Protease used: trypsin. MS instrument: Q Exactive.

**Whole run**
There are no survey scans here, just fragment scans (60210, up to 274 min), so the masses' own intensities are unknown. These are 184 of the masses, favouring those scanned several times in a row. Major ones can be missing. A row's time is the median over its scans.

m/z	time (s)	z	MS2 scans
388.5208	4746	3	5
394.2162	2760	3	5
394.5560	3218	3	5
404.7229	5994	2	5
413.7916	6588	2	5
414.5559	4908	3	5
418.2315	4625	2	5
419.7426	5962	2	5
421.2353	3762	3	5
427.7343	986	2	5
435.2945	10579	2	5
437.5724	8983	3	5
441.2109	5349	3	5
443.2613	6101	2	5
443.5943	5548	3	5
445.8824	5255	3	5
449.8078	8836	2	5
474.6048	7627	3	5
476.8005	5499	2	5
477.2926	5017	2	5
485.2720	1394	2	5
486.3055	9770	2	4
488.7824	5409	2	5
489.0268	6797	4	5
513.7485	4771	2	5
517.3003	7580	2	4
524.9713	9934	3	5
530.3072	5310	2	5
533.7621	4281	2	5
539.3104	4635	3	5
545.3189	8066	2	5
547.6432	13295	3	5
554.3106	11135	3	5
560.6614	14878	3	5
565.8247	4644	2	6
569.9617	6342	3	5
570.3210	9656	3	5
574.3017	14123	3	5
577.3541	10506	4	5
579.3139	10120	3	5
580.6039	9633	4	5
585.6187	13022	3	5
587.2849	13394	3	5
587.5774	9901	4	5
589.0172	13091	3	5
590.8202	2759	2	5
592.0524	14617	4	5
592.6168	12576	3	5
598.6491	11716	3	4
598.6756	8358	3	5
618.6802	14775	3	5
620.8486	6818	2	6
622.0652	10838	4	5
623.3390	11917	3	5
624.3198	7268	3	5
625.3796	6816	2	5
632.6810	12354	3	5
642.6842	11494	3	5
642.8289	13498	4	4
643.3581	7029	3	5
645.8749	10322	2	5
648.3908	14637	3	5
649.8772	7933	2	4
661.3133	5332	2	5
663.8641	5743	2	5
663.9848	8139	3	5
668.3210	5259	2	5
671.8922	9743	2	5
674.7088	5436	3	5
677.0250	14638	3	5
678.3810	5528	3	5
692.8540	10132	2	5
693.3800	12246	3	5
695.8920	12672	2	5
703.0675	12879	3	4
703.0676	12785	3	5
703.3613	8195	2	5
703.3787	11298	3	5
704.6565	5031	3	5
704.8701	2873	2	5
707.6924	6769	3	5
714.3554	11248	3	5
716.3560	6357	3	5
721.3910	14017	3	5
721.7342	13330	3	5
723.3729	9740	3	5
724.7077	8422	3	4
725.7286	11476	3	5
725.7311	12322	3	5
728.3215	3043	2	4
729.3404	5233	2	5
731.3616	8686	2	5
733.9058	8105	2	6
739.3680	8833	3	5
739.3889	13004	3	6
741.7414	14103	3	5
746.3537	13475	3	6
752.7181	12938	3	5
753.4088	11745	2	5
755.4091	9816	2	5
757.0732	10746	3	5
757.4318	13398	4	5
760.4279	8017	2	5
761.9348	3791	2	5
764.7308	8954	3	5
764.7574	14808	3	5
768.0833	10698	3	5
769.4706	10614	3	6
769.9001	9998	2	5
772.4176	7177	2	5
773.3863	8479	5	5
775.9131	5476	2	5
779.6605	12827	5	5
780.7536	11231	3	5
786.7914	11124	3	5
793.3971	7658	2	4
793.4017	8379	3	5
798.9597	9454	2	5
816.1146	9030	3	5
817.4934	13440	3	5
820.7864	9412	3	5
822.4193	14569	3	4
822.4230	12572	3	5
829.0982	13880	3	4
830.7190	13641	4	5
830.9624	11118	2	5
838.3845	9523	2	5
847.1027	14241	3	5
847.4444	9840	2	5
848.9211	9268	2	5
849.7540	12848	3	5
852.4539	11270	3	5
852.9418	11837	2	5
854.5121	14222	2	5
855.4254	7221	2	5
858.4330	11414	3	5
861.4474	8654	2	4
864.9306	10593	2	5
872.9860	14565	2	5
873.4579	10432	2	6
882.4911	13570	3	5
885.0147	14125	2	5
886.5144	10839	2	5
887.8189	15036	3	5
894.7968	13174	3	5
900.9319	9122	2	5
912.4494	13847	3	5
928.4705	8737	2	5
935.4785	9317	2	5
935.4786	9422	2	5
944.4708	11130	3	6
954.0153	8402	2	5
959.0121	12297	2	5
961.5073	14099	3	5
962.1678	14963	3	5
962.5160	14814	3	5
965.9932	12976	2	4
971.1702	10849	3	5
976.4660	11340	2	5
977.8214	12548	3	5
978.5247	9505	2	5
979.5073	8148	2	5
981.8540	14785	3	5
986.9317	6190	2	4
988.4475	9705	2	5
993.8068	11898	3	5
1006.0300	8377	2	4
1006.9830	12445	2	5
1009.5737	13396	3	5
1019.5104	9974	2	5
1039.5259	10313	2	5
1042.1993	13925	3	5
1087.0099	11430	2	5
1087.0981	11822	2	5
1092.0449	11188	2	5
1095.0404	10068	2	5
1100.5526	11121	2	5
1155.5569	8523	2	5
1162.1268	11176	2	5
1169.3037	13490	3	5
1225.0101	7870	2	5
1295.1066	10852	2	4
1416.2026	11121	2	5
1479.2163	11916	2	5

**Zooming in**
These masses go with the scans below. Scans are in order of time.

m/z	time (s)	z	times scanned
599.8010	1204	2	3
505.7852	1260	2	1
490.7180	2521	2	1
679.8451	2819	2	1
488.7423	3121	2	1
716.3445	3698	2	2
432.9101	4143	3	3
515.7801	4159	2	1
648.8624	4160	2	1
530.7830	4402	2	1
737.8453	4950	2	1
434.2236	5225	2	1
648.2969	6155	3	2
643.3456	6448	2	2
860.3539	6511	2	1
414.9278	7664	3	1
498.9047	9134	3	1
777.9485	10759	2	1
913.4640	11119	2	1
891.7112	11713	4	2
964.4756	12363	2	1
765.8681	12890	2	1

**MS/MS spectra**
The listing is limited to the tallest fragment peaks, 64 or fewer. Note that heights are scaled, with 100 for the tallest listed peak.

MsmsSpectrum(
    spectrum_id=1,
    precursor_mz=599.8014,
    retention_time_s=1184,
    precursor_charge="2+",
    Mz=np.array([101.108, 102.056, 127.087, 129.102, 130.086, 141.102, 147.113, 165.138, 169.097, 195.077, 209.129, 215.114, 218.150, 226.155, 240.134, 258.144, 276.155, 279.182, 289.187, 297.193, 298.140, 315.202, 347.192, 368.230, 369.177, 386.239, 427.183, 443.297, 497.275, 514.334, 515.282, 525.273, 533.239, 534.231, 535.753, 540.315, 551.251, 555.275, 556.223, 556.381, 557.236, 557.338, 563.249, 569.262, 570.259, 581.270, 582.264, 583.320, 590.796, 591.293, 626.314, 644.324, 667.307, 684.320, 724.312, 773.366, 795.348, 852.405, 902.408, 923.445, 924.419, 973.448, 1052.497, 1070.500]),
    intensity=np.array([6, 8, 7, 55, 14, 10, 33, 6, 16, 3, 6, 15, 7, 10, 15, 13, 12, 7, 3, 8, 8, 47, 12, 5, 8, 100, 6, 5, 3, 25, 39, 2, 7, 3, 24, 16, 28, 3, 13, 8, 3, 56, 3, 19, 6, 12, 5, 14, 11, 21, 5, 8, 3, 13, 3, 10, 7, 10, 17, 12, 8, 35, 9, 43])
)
Ions assigned: 147.113 -> y1 +K, 276.155 -> y2 +E, 347.192 -> y3 +A, 515.282 -> y5 +PA, 258.144 -> y5²⁺, 644.324 -> y6 +E, 773.366 -> y7 +E, 902.408 -> y8 +E, 973.448 -> y9 +A, 1070.500 -> y10 +P, 535.753 -> y10²⁺, 226.155 -> b2 +KP, 297.193 -> b3 +A, 555.275 -> b5 +EE, 684.320 -> b6 +E, 852.405 -> b8 +PA, 923.445 -> b9 +A, 1052.497 -> b10 +E, 129.102 -> y1-H2O, 130.086 -> y1-NH3, 497.275 -> y5-H2O, 626.314 -> y6-H2O, 209.129 -> b2-NH3, 279.182 -> b3-H2O, 101.108 -> a1, 590.796 -> parent-H2O²⁺, 591.293 -> parent-NH3²⁺, 141.102 -> int(PA-CO), 169.097 -> int(PA), 240.134 -> int(PAA), 298.140 -> int(PAE), 369.177 -> int(EPAA), 427.183 -> int(PAEE), 556.223 -> int(PAEEE), 102.056 -> imm(E)
Top hit: KPAEEEPAAEK 99%

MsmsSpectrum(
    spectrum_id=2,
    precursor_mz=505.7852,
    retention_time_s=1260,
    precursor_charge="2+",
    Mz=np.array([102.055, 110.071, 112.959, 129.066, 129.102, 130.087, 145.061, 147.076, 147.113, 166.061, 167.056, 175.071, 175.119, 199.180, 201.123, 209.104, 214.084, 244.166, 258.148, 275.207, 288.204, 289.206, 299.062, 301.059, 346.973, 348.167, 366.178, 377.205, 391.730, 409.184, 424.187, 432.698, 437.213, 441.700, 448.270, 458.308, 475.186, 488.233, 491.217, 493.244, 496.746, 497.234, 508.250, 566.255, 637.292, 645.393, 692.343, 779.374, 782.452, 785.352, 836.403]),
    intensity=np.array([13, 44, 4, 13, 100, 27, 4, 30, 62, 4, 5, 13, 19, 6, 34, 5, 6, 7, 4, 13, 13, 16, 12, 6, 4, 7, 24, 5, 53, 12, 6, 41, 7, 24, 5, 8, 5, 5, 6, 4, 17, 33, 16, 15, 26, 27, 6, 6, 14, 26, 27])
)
Ions assigned: 147.113 -> y1 +K, 275.207 -> y2 +K, 645.393 -> y6, 782.452 -> y7 +H, 391.730 -> y7²⁺, 448.270 -> y8²⁺ +I, 366.178 -> b3 +DIH, 437.213 -> b4 +A, 566.255 -> b5 +E, 637.292 -> b6 +A, 129.102 -> y1-H2O, 130.087 -> y1-NH3, 348.167 -> b3-H2O, 201.123 -> a2, 209.104 -> int(HA), 409.184 -> int(HAEA), 102.055 -> imm(E), 110.071 -> imm(H)
Top hit: DIHAEAVKK 99%

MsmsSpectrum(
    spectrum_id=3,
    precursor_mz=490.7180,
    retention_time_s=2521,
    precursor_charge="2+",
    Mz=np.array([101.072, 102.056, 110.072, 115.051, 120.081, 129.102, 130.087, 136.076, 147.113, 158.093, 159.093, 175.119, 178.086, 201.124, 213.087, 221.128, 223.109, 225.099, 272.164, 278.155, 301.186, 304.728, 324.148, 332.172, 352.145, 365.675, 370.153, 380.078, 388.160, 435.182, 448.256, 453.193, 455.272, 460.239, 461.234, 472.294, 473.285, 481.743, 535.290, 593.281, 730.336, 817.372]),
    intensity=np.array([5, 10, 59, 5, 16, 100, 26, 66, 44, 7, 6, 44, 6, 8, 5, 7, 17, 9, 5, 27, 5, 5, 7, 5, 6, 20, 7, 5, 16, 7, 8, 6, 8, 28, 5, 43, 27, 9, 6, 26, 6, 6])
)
Ions assigned: 147.113 -> y1 +K, 278.155 -> y2 +M, 593.281 -> y4 +WE, 730.336 -> y5 +H, 365.675 -> y5²⁺, 817.372 -> y6 +S, 388.160 -> b3 +YSH, 352.145 -> b5²⁺ +WE, 129.102 -> y1-H2O, 130.087 -> y1-NH3, 370.153 -> b3-H2O, 223.109 -> a2, 225.099 -> int(SH), 324.148 -> int(HW), 435.182 -> int(HWE-H2O), 453.193 -> int(HWE), 102.056 -> imm(E), 110.072 -> imm(H), 136.076 -> imm(Y), 159.093 -> imm(W)
Top hit: YSHWEMK 98%

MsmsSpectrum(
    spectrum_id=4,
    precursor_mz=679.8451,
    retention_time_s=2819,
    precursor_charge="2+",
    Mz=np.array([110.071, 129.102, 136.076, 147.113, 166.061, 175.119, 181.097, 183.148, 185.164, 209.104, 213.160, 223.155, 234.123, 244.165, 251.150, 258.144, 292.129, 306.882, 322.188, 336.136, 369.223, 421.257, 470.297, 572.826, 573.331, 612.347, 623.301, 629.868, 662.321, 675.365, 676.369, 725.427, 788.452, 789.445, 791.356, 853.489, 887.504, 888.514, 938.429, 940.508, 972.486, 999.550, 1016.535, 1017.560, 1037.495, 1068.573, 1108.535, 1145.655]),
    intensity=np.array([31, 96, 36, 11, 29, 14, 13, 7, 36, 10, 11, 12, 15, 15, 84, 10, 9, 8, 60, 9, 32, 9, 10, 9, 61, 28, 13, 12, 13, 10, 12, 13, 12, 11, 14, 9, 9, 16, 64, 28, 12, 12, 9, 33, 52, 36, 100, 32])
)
Ions assigned: 175.119 -> y1 +R, 662.321 -> y7, 791.356 -> y8 +E, 938.429 -> y9 +F, 1037.495 -> y10 +V, 1108.535 -> y11 +A, 623.301 -> y12²⁺ +H, 251.150 -> b2 +LH, 322.188 -> b3 +A, 421.257 -> b4 +V, 223.155 -> a2, 110.071 -> imm(H)
Top hit: LHAVFEQSGASGR 99%

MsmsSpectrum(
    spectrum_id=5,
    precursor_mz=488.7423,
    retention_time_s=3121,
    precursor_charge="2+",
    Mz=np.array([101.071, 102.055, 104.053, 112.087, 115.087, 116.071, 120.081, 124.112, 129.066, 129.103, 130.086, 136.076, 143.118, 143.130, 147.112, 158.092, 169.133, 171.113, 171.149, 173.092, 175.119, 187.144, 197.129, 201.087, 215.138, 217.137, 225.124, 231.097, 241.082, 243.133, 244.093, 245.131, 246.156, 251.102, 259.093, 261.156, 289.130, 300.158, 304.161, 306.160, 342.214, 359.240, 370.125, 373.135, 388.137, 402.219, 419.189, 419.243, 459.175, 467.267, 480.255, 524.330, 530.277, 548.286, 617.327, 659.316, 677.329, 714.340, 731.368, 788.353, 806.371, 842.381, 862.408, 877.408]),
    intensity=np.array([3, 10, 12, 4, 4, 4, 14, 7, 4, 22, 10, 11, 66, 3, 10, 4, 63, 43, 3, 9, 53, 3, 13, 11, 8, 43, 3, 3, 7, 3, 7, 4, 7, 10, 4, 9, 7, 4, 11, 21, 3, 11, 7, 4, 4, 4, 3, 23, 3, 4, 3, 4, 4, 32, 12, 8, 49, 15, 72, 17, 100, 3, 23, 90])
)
Ions assigned: 175.119 -> y1 +R, 306.160 -> y2 +M, 419.243 -> y3 +L, 548.286 -> y4 +E, 677.329 -> y5 +E, 806.371 -> y6 +E, 877.408 -> y7 +A, 171.113 -> b2 +VA, 300.158 -> b3 +E, 158.092 -> y1-NH3, 289.130 -> y2-NH3, 402.219 -> y3-NH3, 530.277 -> y4-H2O, 659.316 -> y5-H2O, 788.353 -> y6-H2O, 143.118 -> a2, 173.092 -> int(AE-CO), 201.087 -> int(AE), 215.138 -> int(EL-CO), 217.137 -> int(LM-CO), 225.124 -> int(EL-H2O), 231.097 -> int(EE-CO), 241.082 -> int(EE-H2O), 243.133 -> int(EL), 245.131 -> int(LM), 259.093 -> int(EE), 370.125 -> int(EEE-H2O), 388.137 -> int(EEE), 459.175 -> int(AEEE), 102.055 -> imm(E), 104.053 -> imm(M), 112.087 -> imm(R-NH3)
Top hit: VAEEELMR 99%

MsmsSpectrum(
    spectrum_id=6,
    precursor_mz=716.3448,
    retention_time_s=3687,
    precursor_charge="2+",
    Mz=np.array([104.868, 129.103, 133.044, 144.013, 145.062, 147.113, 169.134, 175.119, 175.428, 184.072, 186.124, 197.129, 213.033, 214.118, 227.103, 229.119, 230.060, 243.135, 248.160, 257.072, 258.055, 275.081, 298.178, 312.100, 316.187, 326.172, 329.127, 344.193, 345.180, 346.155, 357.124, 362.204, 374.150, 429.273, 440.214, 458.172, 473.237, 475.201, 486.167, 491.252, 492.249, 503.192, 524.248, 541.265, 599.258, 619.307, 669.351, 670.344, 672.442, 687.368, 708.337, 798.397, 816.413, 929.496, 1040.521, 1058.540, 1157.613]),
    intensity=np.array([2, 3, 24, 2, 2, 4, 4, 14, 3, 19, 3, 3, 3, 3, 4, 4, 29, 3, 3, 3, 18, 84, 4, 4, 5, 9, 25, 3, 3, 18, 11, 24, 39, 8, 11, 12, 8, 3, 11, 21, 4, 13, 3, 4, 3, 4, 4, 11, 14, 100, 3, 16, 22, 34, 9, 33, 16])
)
Ions assigned: 147.113 -> y1 +K, 248.160 -> y2 +T, 362.204 -> y3 +N, 491.252 -> y4 +E, 687.368 -> y6 +PV, 816.413 -> y7 +E, 929.496 -> y8 +L, 1058.540 -> y9 +E, 1157.613 -> y10 +V, 275.081 -> b2 +C[+57.0215]N, 374.150 -> b3 +V, 503.192 -> b4 +E, 129.103 -> y1-H2O, 344.193 -> y3-H2O, 345.180 -> y3-NH3, 473.237 -> y4-H2O, 669.351 -> y6-H2O, 670.344 -> y6-NH3, 798.397 -> y7-H2O, 1040.521 -> y9-H2O, 257.072 -> b2-H2O, 258.055 -> b2-NH3, 357.124 -> b3-NH3, 486.167 -> b4-NH3, 133.044 -> a1, 346.155 -> a3, 475.201 -> a4, 169.134 -> int(PV-CO), 186.124 -> int(NV-CO), 197.129 -> int(PV), 214.118 -> int(NV), 227.103 -> int(EP), 229.119 -> int(VE), 243.135 -> int(EL), 326.172 -> int(EPV), 440.214 -> int(PVEN), 541.265 -> int(PVENT)
Top hit: C[+57.0215]NVELEPVENTK 99%

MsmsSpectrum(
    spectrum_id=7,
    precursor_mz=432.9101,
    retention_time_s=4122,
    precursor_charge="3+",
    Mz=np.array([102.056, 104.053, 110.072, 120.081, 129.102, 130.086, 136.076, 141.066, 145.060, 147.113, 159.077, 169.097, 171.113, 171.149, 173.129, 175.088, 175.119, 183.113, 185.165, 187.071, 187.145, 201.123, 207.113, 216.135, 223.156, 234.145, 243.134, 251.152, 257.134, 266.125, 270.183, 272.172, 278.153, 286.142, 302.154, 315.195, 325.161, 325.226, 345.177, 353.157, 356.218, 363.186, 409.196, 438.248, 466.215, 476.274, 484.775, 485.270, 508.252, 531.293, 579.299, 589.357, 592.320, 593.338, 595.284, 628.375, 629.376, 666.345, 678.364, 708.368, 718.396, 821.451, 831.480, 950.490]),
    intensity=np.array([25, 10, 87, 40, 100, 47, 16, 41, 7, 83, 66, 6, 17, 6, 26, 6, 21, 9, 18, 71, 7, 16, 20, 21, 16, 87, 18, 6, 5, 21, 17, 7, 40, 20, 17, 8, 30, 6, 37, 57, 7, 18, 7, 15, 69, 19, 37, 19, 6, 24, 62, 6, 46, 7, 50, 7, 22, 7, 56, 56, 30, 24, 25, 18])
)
Ions assigned: 147.113 -> y1 +K, 234.145 -> y2 +S, 363.186 -> y3 +E, 476.274 -> y4 +I, 589.357 -> y5 +I, 718.396 -> y6 +E, 831.480 -> y7 +I, 484.775 -> y8²⁺ +H, 592.320 -> y11²⁺ +SGA, 201.123 -> b2 +IS, 708.368 -> b7, 821.451 -> b8 +I, 129.102 -> y1-H2O, 130.086 -> y1-NH3, 216.135 -> y2-H2O, 345.177 -> y3-H2O, 183.113 -> b2-H2O, 173.129 -> a2, 266.125 -> int(GAH), 353.157 -> int(SGAH), 356.218 -> int(IEI), 102.056 -> imm(E), 110.072 -> imm(H)
Top hit: ISGAHIEIIESK 99%

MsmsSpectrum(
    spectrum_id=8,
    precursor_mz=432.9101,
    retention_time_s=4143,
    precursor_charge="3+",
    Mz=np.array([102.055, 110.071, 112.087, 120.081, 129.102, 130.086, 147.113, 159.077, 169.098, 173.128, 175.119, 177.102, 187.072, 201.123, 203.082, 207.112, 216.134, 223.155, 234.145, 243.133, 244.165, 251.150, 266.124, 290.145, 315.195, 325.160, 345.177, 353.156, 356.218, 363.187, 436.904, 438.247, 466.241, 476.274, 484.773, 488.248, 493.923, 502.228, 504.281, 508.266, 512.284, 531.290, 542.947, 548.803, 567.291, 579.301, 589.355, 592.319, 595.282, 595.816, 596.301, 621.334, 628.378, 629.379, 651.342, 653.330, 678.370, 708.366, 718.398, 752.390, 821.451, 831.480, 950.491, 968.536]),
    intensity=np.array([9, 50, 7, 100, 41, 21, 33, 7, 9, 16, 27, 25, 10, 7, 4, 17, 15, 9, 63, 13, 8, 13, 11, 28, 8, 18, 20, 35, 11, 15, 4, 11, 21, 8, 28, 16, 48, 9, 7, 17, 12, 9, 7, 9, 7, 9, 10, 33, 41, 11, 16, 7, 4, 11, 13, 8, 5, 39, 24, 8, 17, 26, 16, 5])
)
The same precursor as scan 7 and at about the same time. The peaks in common include that scan's y2, y3, y4, y5, y6, y7, y8²⁺ and y11²⁺.
Ions assigned: 147.113 -> y1 +K, 234.145 -> y2 +S, 363.187 -> y3 +E, 476.274 -> y4 +I, 589.355 -> y5 +I, 718.398 -> y6 +E, 831.480 -> y7 +I, 968.536 -> y8 +H, 484.773 -> y8²⁺, 548.803 -> y10²⁺ +GA, 592.319 -> y11²⁺ +S, 201.123 -> b2 +IS, 466.241 -> b5 +GAH, 708.366 -> b7 +IE, 821.451 -> b8 +I, 129.102 -> y1-H2O, 130.086 -> y1-NH3, 216.134 -> y2-H2O, 345.177 -> y3-H2O, 173.128 -> a2, 438.247 -> a5, 266.124 -> int(GAH), 353.156 -> int(SGAH), 356.218 -> int(IEI), 102.055 -> imm(E), 110.071 -> imm(H)
Top hit: ISGAHIEIIESK 99%

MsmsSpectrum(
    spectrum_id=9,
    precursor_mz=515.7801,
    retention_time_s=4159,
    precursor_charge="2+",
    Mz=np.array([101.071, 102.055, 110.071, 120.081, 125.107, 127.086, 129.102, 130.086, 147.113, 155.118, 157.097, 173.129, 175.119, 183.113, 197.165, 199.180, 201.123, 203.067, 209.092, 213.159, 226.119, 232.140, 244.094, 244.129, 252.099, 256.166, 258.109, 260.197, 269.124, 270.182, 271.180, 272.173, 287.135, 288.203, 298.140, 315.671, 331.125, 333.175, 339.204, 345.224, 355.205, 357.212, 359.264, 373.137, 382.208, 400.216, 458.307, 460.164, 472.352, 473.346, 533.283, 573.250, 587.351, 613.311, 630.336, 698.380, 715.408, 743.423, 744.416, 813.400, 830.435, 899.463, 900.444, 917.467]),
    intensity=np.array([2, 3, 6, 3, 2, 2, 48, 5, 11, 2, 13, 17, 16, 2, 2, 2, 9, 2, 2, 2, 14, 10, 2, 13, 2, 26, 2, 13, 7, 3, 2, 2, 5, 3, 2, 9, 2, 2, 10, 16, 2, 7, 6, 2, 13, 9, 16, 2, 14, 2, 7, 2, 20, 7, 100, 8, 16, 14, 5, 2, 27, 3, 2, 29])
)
Ions assigned: 175.119 -> y1 +R, 232.140 -> y2 +G, 345.224 -> y3 +L, 458.307 -> y4 +I, 587.351 -> y5 +E, 715.408 -> y6 +Q, 830.435 -> y7 +D, 917.467 -> y8 +S, 201.123 -> b2 +LS, 573.250 -> b5 +DQE, 698.380 -> y6-NH3, 899.463 -> y8-H2O, 900.444 -> y8-NH3, 183.113 -> b2-H2O, 298.140 -> b3-H2O, 173.129 -> a2, 331.125 -> int(SDQ), 373.137 -> int(DQE), 460.164 -> int(SDQE), 101.071 -> imm(Q), 102.055 -> imm(E)
Top hit: LSDQEILGR 99%

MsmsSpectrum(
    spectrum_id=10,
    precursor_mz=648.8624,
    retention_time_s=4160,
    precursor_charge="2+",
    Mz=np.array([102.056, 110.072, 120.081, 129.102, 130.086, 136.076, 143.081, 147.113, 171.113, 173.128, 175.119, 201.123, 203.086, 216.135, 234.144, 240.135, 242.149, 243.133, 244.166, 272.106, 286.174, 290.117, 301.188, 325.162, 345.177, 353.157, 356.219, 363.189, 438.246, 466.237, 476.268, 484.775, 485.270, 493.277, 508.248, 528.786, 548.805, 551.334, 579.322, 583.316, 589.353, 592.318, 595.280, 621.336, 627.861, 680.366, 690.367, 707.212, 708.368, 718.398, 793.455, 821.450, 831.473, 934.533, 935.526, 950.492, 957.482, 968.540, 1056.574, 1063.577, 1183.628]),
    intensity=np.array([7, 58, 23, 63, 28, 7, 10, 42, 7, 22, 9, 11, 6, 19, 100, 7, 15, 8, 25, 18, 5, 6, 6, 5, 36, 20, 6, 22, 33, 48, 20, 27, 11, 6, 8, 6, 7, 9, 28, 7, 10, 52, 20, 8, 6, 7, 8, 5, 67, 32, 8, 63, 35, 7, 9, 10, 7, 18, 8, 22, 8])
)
Same neutral mass as scan 7, in a different charge state. Recurring here: scan 7's y2, y3, y4, y5, y6, y7, y8²⁺ and y11²⁺.
Ions assigned: 147.113 -> y1 +K, 234.144 -> y2 +S, 363.189 -> y3 +E, 476.268 -> y4 +I, 589.353 -> y5 +I, 718.398 -> y6 +E, 831.473 -> y7 +I, 968.540 -> y8 +H, 484.775 -> y8²⁺, 548.805 -> y10²⁺ +GA, 1183.628 -> y11 +S, 592.318 -> y11²⁺, 201.123 -> b2 +IS, 466.237 -> b5 +GAH, 579.322 -> b6 +I, 708.368 -> b7 +E, 821.450 -> b8 +I, 934.533 -> b9 +I, 1063.577 -> b10 +E, 129.102 -> y1-H2O, 130.086 -> y1-NH3, 216.135 -> y2-H2O, 345.177 -> y3-H2O, 583.316 -> y11-H2O²⁺, 240.135 -> b3-H2O, 173.128 -> a2, 438.246 -> a5, 680.366 -> a7, 793.455 -> a8, 243.133 -> int(IE), 353.157 -> int(SGAH), 356.219 -> int(IEI), 493.277 -> int(HIEI), 102.056 -> imm(E), 110.072 -> imm(H)
Top hit: ISGAHIEIIESK 99%

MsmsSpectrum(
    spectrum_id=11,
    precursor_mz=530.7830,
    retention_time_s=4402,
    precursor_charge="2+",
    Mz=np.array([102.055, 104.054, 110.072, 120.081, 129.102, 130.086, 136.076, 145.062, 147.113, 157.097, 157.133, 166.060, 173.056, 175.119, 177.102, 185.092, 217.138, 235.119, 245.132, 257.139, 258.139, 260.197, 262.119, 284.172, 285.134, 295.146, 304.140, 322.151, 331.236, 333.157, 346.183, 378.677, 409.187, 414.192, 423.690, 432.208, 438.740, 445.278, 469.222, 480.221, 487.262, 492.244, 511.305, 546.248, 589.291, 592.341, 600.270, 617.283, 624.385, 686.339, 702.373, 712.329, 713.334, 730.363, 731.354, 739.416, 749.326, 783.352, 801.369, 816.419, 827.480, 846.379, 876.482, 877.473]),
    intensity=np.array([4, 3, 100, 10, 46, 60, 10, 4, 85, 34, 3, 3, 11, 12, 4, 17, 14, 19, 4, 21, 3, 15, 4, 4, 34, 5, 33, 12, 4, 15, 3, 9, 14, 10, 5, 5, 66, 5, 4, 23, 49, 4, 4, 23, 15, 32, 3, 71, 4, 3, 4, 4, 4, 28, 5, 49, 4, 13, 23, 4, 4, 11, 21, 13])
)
Ions assigned: 147.113 -> y1 +K, 260.197 -> y2 +I, 331.236 -> y3 +A, 445.278 -> y4 +N, 592.341 -> y5 +F, 739.416 -> y6 +F, 876.482 -> y7 +H, 438.740 -> y7²⁺, 487.262 -> y8²⁺ +P, 185.092 -> b2 +SP, 322.151 -> b3 +H, 469.222 -> b4 +F, 801.369 -> b7 +FNA, 129.102 -> y1-H2O, 130.086 -> y1-NH3, 304.140 -> b3-H2O, 712.329 -> b6-H2O, 783.352 -> b7-H2O, 157.097 -> a2, 235.119 -> int(PH), 257.139 -> int(HF-CO), 262.119 -> int(FN), 285.134 -> int(HF), 295.146 -> int(FF), 333.157 -> int(FNA), 409.187 -> int(FFN), 480.221 -> int(FFNA), 546.248 -> int(HFFN), 110.072 -> imm(H), 120.081 -> imm(F)
Top hit: SPHFFNAIK 99%

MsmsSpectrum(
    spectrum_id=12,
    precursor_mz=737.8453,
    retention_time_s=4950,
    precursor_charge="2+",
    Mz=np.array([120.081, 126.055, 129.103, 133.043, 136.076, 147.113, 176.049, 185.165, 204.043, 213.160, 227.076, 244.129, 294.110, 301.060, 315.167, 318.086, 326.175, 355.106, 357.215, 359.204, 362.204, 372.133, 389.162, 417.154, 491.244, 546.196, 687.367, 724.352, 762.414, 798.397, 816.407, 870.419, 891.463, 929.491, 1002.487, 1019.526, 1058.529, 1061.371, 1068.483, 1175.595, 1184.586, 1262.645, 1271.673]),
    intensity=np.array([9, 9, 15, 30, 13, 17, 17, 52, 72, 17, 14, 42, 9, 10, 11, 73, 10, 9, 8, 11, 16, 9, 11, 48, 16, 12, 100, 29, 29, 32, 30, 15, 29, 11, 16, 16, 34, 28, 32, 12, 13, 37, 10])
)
Compared with scan 6, this peptide measures about 43.00 Da heavier. Shared peaks include scan 6's y1, y3, y4, y6, y7, y8 and y9. Moved by the same mass: scan 6's b2 to 318.086, b3 to 417.154, b4 to 546.196.
Ions assigned: 147.113 -> y1 +K, 362.204 -> y3 +NT, 491.244 -> y4 +E, 687.367 -> y6 +PV, 816.407 -> y7 +E, 929.491 -> y8 +L, 1058.529 -> y9 +E, 204.043 -> b1 +[+43.0058]-C[+57.0215], 318.086 -> b2 +N, 417.154 -> b3 +V, 546.196 -> b4 +E, 129.103 -> y1-H2O, 798.397 -> y7-H2O, 301.060 -> b2-NH3, 176.049 -> a1, 389.162 -> a3, 133.043 -> imm(C(cam))
Top hit: [+43.0058]-C[+57.0215]NVELEPVENTK 90%

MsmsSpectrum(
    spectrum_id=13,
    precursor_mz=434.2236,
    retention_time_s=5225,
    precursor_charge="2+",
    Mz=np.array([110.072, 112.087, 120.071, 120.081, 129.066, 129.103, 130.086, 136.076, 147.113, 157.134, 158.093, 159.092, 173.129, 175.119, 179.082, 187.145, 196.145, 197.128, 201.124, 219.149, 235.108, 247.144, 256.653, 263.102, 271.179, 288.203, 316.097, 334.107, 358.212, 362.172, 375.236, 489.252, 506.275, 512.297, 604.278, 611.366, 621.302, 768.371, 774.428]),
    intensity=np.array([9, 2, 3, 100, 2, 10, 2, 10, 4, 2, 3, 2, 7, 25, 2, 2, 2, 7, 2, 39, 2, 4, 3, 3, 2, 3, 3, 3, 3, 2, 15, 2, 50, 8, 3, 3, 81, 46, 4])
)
Ions assigned: 147.113 -> y1 +K, 506.275 -> y4 +KC[+57.0215]A, 621.302 -> y5 +D, 768.371 -> y6 +F, 247.144 -> b2 +VF, 362.172 -> b3 +D, 129.103 -> y1-H2O, 130.086 -> y1-NH3, 201.124 -> y2-NH3, 489.252 -> y4-NH3, 604.278 -> y5-NH3, 219.149 -> a2, 235.108 -> int(FD-CO), 263.102 -> int(FD), 120.081 -> imm(F)
Top hit: VFDKC[+57.0215]AK 55% / anything else 45%

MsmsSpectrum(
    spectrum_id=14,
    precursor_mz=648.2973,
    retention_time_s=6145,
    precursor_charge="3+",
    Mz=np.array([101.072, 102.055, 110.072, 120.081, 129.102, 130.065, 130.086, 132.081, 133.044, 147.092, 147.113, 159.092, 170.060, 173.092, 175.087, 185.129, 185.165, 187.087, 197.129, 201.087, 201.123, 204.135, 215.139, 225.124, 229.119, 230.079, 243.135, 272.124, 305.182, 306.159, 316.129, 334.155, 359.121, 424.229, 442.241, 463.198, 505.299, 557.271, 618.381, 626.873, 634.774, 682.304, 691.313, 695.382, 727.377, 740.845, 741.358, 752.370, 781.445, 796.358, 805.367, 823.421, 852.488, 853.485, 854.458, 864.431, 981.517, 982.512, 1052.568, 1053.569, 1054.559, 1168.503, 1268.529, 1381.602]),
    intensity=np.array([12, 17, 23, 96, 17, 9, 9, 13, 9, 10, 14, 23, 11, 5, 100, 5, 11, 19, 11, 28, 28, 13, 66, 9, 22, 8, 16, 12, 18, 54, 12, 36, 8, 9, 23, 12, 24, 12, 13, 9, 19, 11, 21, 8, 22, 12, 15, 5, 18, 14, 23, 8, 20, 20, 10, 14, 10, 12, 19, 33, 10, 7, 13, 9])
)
Ions assigned: 147.113 -> y1 +K, 204.135 -> y2 +G, 305.182 -> y3 +T, 442.241 -> y4 +H, 557.271 -> y5 +D, 727.377 -> y7 +GI, 864.431 -> y8 +H, 1268.529 -> y11 +C[+57.0215]DE, 634.774 -> y11²⁺, 1381.602 -> y12 +I, 691.313 -> y12²⁺, 740.845 -> y13²⁺ +V, 805.367 -> y14²⁺ +E, 334.155 -> b2 +FW, 463.198 -> b3 +E, 129.102 -> y1-H2O, 130.086 -> y1-NH3, 424.229 -> y4-H2O, 682.304 -> y12-H2O²⁺, 796.358 -> y14-H2O²⁺, 306.159 -> a2, 201.123 -> int(EV-CO), 229.119 -> int(EV), 316.129 -> int(WE), 102.055 -> imm(E), 110.072 -> imm(H), 120.081 -> imm(F), 133.044 -> imm(C(cam)), 159.092 -> imm(W)
Top hit: FWEVIC[+57.0215]DEHGIDHTGK 99%

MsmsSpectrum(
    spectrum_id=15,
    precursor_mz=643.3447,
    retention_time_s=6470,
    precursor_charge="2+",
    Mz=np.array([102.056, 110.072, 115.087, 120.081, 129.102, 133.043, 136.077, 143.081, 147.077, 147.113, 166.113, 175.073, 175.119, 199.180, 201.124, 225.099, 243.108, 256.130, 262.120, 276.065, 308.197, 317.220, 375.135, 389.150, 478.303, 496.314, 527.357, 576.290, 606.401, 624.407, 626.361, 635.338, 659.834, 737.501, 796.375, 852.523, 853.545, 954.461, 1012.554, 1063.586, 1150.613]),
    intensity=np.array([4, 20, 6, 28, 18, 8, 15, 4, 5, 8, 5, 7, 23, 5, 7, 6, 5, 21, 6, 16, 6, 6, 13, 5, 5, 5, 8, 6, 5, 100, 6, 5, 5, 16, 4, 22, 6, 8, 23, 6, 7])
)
Ions assigned: 147.113 -> y1 +K, 317.220 -> y3 +GL, 527.357 -> y5 +PI, 624.407 -> y6 +P, 737.501 -> y7 +I, 852.523 -> y8 +D, 1012.554 -> y9 +C[+57.0215], 175.073 -> b2 +SS, 129.102 -> y1-H2O, 256.130 -> b3-H2O, 147.077 -> a2, 276.065 -> int(C[+57.0215]D), 308.197 -> int(IPP), 375.135 -> int(VC[+57.0215]D), 389.150 -> int(C[+57.0215]DI), 478.303 -> int(PPIGL), 133.043 -> imm(C(cam))
Top hit: SSVC[+57.0215]DIPPIGLK 99%

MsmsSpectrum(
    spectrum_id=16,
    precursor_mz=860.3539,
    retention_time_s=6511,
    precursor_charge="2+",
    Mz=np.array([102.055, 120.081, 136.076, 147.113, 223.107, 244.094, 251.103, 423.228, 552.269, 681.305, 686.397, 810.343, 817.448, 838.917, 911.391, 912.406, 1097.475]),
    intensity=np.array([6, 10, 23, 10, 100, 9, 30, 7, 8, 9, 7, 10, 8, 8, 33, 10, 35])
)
Ions assigned: 147.113 -> y1 +K, 423.228 -> y3 +FE, 552.269 -> y4 +E, 681.305 -> y5 +E, 810.343 -> y6 +E, 911.391 -> y7 +T, 1097.475 -> y8 +W, 251.103 -> b2 +SY, 223.107 -> a2, 244.094 -> int(DQ), 102.055 -> imm(E), 120.081 -> imm(F), 136.076 -> imm(Y)
Top hit: SYEDQWTEEEFEK 99%

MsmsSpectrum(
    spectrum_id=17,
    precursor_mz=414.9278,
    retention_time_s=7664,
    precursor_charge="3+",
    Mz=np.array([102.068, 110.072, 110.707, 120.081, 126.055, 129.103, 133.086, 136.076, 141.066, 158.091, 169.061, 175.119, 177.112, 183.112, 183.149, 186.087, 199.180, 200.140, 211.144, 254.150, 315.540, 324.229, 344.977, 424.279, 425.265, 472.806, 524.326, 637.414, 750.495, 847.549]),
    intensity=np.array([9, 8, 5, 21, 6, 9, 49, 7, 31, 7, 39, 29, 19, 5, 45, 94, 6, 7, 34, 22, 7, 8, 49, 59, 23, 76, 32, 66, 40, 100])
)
Ions assigned: 175.119 -> y1 +R, 425.265 -> y3 +HL, 524.326 -> y4 +V, 637.414 -> y5 +L, 750.495 -> y6 +L, 847.549 -> y7 +P, 424.279 -> y7²⁺, 472.806 -> y8²⁺ +P, 315.540 -> y8³⁺, 186.087 -> b2 +AN, 169.061 -> b2-NH3, 158.091 -> a2, 183.149 -> int(LP-CO), 211.144 -> int(LP), 324.229 -> int(PLL), 110.072 -> imm(H)
Top hit: ANLPPLLVHLR 99%

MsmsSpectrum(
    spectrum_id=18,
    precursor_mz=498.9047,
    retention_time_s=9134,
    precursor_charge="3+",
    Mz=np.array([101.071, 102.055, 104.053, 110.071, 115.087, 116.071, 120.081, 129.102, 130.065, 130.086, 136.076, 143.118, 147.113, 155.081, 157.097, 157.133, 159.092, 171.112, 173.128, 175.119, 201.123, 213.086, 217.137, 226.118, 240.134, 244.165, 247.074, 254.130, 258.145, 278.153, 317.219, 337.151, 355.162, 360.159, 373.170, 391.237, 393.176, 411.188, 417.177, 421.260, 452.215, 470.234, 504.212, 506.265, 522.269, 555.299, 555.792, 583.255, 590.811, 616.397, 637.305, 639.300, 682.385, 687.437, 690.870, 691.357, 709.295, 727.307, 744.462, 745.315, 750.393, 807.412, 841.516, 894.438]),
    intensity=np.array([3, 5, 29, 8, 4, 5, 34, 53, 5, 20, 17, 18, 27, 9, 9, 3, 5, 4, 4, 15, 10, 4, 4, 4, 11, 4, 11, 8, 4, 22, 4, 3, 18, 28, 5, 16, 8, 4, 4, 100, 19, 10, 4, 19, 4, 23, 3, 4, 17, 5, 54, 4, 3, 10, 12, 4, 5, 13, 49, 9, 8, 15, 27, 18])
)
Ions assigned: 147.113 -> y1 +K, 278.153 -> y2 +M, 391.237 -> y3 +L, 506.265 -> y4 +D, 637.305 -> y5 +M, 750.393 -> y6 +I, 807.412 -> y7 +G, 894.438 -> y8 +S, 258.145 -> b2 +EK, 373.170 -> b3 +D, 745.315 -> b7, 129.102 -> y1-H2O, 130.086 -> y1-NH3, 240.134 -> b2-H2O, 355.162 -> b3-H2O, 452.215 -> b4-H2O, 583.255 -> b5-H2O, 727.307 -> b7-H2O, 102.055 -> a1, 360.159 -> int(IMD), 104.053 -> imm(M)
Top hit: EKDPMSGIMDLMK 99%

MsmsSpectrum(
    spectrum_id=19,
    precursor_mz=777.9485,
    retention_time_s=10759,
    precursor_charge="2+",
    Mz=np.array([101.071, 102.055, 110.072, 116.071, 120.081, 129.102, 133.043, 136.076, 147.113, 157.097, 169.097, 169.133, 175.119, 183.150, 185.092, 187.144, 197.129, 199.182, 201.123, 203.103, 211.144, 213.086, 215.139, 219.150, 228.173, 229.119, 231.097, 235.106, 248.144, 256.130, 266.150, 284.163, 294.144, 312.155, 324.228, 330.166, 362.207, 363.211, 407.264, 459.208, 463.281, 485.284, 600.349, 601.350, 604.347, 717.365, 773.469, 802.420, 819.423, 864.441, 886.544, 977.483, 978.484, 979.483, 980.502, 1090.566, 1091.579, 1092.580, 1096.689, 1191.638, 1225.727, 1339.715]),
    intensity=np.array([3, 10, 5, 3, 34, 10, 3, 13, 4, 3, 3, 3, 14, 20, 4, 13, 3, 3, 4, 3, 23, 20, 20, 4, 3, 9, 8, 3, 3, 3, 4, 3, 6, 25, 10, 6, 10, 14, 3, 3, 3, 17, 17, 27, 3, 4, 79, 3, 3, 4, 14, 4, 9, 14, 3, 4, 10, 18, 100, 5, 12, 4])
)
Ions assigned: 175.119 -> y1 +R, 773.469 -> y6, 886.544 -> y7 +I, 1096.689 -> y9 +PI, 1225.727 -> y10 +E, 231.097 -> b2 +ET, 330.166 -> b3 +V, 459.208 -> b4 +E, 213.086 -> b2-H2O, 312.155 -> b3-H2O, 102.055 -> a1, 203.103 -> a2, 183.150 -> int(PI-CO), 201.123 -> int(TV), 211.144 -> int(PI), 229.119 -> int(VE), 324.228 -> int(PII), 101.071 -> imm(Q), 120.081 -> imm(F)
Top hit: ETVEPIIPIIFQR 95%

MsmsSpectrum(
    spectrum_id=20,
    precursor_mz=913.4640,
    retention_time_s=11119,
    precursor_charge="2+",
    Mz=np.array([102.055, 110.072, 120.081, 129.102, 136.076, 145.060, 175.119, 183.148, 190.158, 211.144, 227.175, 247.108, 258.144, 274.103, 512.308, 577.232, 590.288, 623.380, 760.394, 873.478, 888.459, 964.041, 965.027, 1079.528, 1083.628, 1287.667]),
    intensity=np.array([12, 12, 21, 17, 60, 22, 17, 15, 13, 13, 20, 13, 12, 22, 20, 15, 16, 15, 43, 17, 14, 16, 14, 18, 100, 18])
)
Ions assigned: 590.288 -> y4, 760.394 -> y6 +GI, 873.478 -> y7 +L, 1083.628 -> y9 +PI, 145.060 -> b2 +SG, 274.103 -> b3 +E, 129.102 -> y1-H2O, 258.144 -> y2-NH3, 577.232 -> b6-H2O, 183.148 -> int(PI-CO), 211.144 -> int(PI), 227.175 -> int(IL), 102.055 -> imm(E), 120.081 -> imm(F), 136.076 -> imm(Y)
Top hit: SGEYTGFPILGIEWQK picked at isotope +1 90%

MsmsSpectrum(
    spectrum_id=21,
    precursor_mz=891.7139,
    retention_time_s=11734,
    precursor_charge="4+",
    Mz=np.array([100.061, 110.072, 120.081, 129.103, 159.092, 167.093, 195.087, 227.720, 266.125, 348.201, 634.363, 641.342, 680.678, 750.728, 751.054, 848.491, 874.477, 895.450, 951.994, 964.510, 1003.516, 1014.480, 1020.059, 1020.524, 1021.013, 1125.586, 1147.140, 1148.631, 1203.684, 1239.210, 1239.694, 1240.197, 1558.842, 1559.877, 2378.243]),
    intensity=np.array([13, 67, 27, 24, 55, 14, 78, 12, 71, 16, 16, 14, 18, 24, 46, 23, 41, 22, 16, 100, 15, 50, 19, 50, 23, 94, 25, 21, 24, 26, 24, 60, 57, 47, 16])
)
Ions assigned: 895.450 -> y15²⁺, 951.994 -> y16²⁺ +I, 1020.524 -> y17²⁺ +H, 680.678 -> y17³⁺, 1125.586 -> y19²⁺ +PI, 750.728 -> y19³⁺, 1014.480 -> b10, 129.103 -> y1-H2O, 348.201 -> int(PIH), 641.342 -> int(PPFWI), 110.072 -> imm(H), 120.081 -> imm(F), 159.092 -> imm(W)
Top hit: IPSSNSSPPFWIPIHILNPERPTEC[+57.0215]SVFNVK picked at isotope +1 60% / anything else 40%

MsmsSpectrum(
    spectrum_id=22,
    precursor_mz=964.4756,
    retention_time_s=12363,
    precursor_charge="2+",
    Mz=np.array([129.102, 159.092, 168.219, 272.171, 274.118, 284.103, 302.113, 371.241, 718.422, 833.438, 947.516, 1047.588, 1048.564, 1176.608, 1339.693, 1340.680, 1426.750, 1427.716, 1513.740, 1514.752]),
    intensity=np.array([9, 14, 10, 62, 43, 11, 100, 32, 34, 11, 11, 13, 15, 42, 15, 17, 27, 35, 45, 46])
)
Ions assigned: no ion series assigned
Top hit: no confident match

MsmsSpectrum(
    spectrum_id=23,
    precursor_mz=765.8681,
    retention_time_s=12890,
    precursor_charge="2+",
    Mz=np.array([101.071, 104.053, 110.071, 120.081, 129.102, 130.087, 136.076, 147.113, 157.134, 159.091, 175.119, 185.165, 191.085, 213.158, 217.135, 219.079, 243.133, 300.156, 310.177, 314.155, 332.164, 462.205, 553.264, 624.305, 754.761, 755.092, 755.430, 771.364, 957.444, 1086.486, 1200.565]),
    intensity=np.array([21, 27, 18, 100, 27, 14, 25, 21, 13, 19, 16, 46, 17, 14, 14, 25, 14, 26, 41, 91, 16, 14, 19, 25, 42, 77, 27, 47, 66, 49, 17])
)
Ions assigned: 147.113 -> y1 +K, 310.177 -> y2 +Y, 553.264 -> y4 +NE, 624.305 -> y5 +A, 771.364 -> y6 +F, 957.444 -> y7 +W, 1086.486 -> y8 +E, 219.079 -> b2 +MS, 332.164 -> b3 +L, 129.102 -> y1-H2O, 130.087 -> y1-NH3, 314.155 -> b3-H2O, 191.085 -> a2, 243.133 -> int(LE), 104.053 -> imm(M), 120.081 -> imm(F), 136.076 -> imm(Y), 159.091 -> imm(W)
Top hit: MSLLEWFANEYK 99%

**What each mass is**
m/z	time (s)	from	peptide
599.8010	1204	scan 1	KPAEEEPAAEK
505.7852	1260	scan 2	DIHAEAVKK
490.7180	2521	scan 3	YSHWEMK
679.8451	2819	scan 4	LHAVFEQSGASGR
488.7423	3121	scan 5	VAEEELMR
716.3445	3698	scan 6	C[+57.0215]NVELEPVENTK
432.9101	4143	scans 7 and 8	ISGAHIEIIESK
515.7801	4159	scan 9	LSDQEILGR
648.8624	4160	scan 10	ISGAHIEIIESK
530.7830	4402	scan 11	SPHFFNAIK
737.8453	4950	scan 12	[+43.0058]-C[+57.0215]NVELEPVENTK
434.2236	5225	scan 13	VFDKC[+57.0215]AK (uncertain)
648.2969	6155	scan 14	FWEVIC[+57.0215]DEHGIDHTGK
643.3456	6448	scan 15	SSVC[+57.0215]DIPPIGLK
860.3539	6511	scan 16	SYEDQWTEEEFEK
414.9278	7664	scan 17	ANLPPLLVHLR
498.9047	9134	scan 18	EKDPMSGIMDLMK
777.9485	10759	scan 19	ETVEPIIPIIFQR
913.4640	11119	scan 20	SGEYTGFPILGIEWQK picked at isotope +1
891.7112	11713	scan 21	IPSSNSSPPFWIPIHILNPERPTEC[+57.0215]SVFNVK picked at isotope +1 (uncertain)
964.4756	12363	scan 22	not assigned
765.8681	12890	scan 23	MSLLEWFANEYK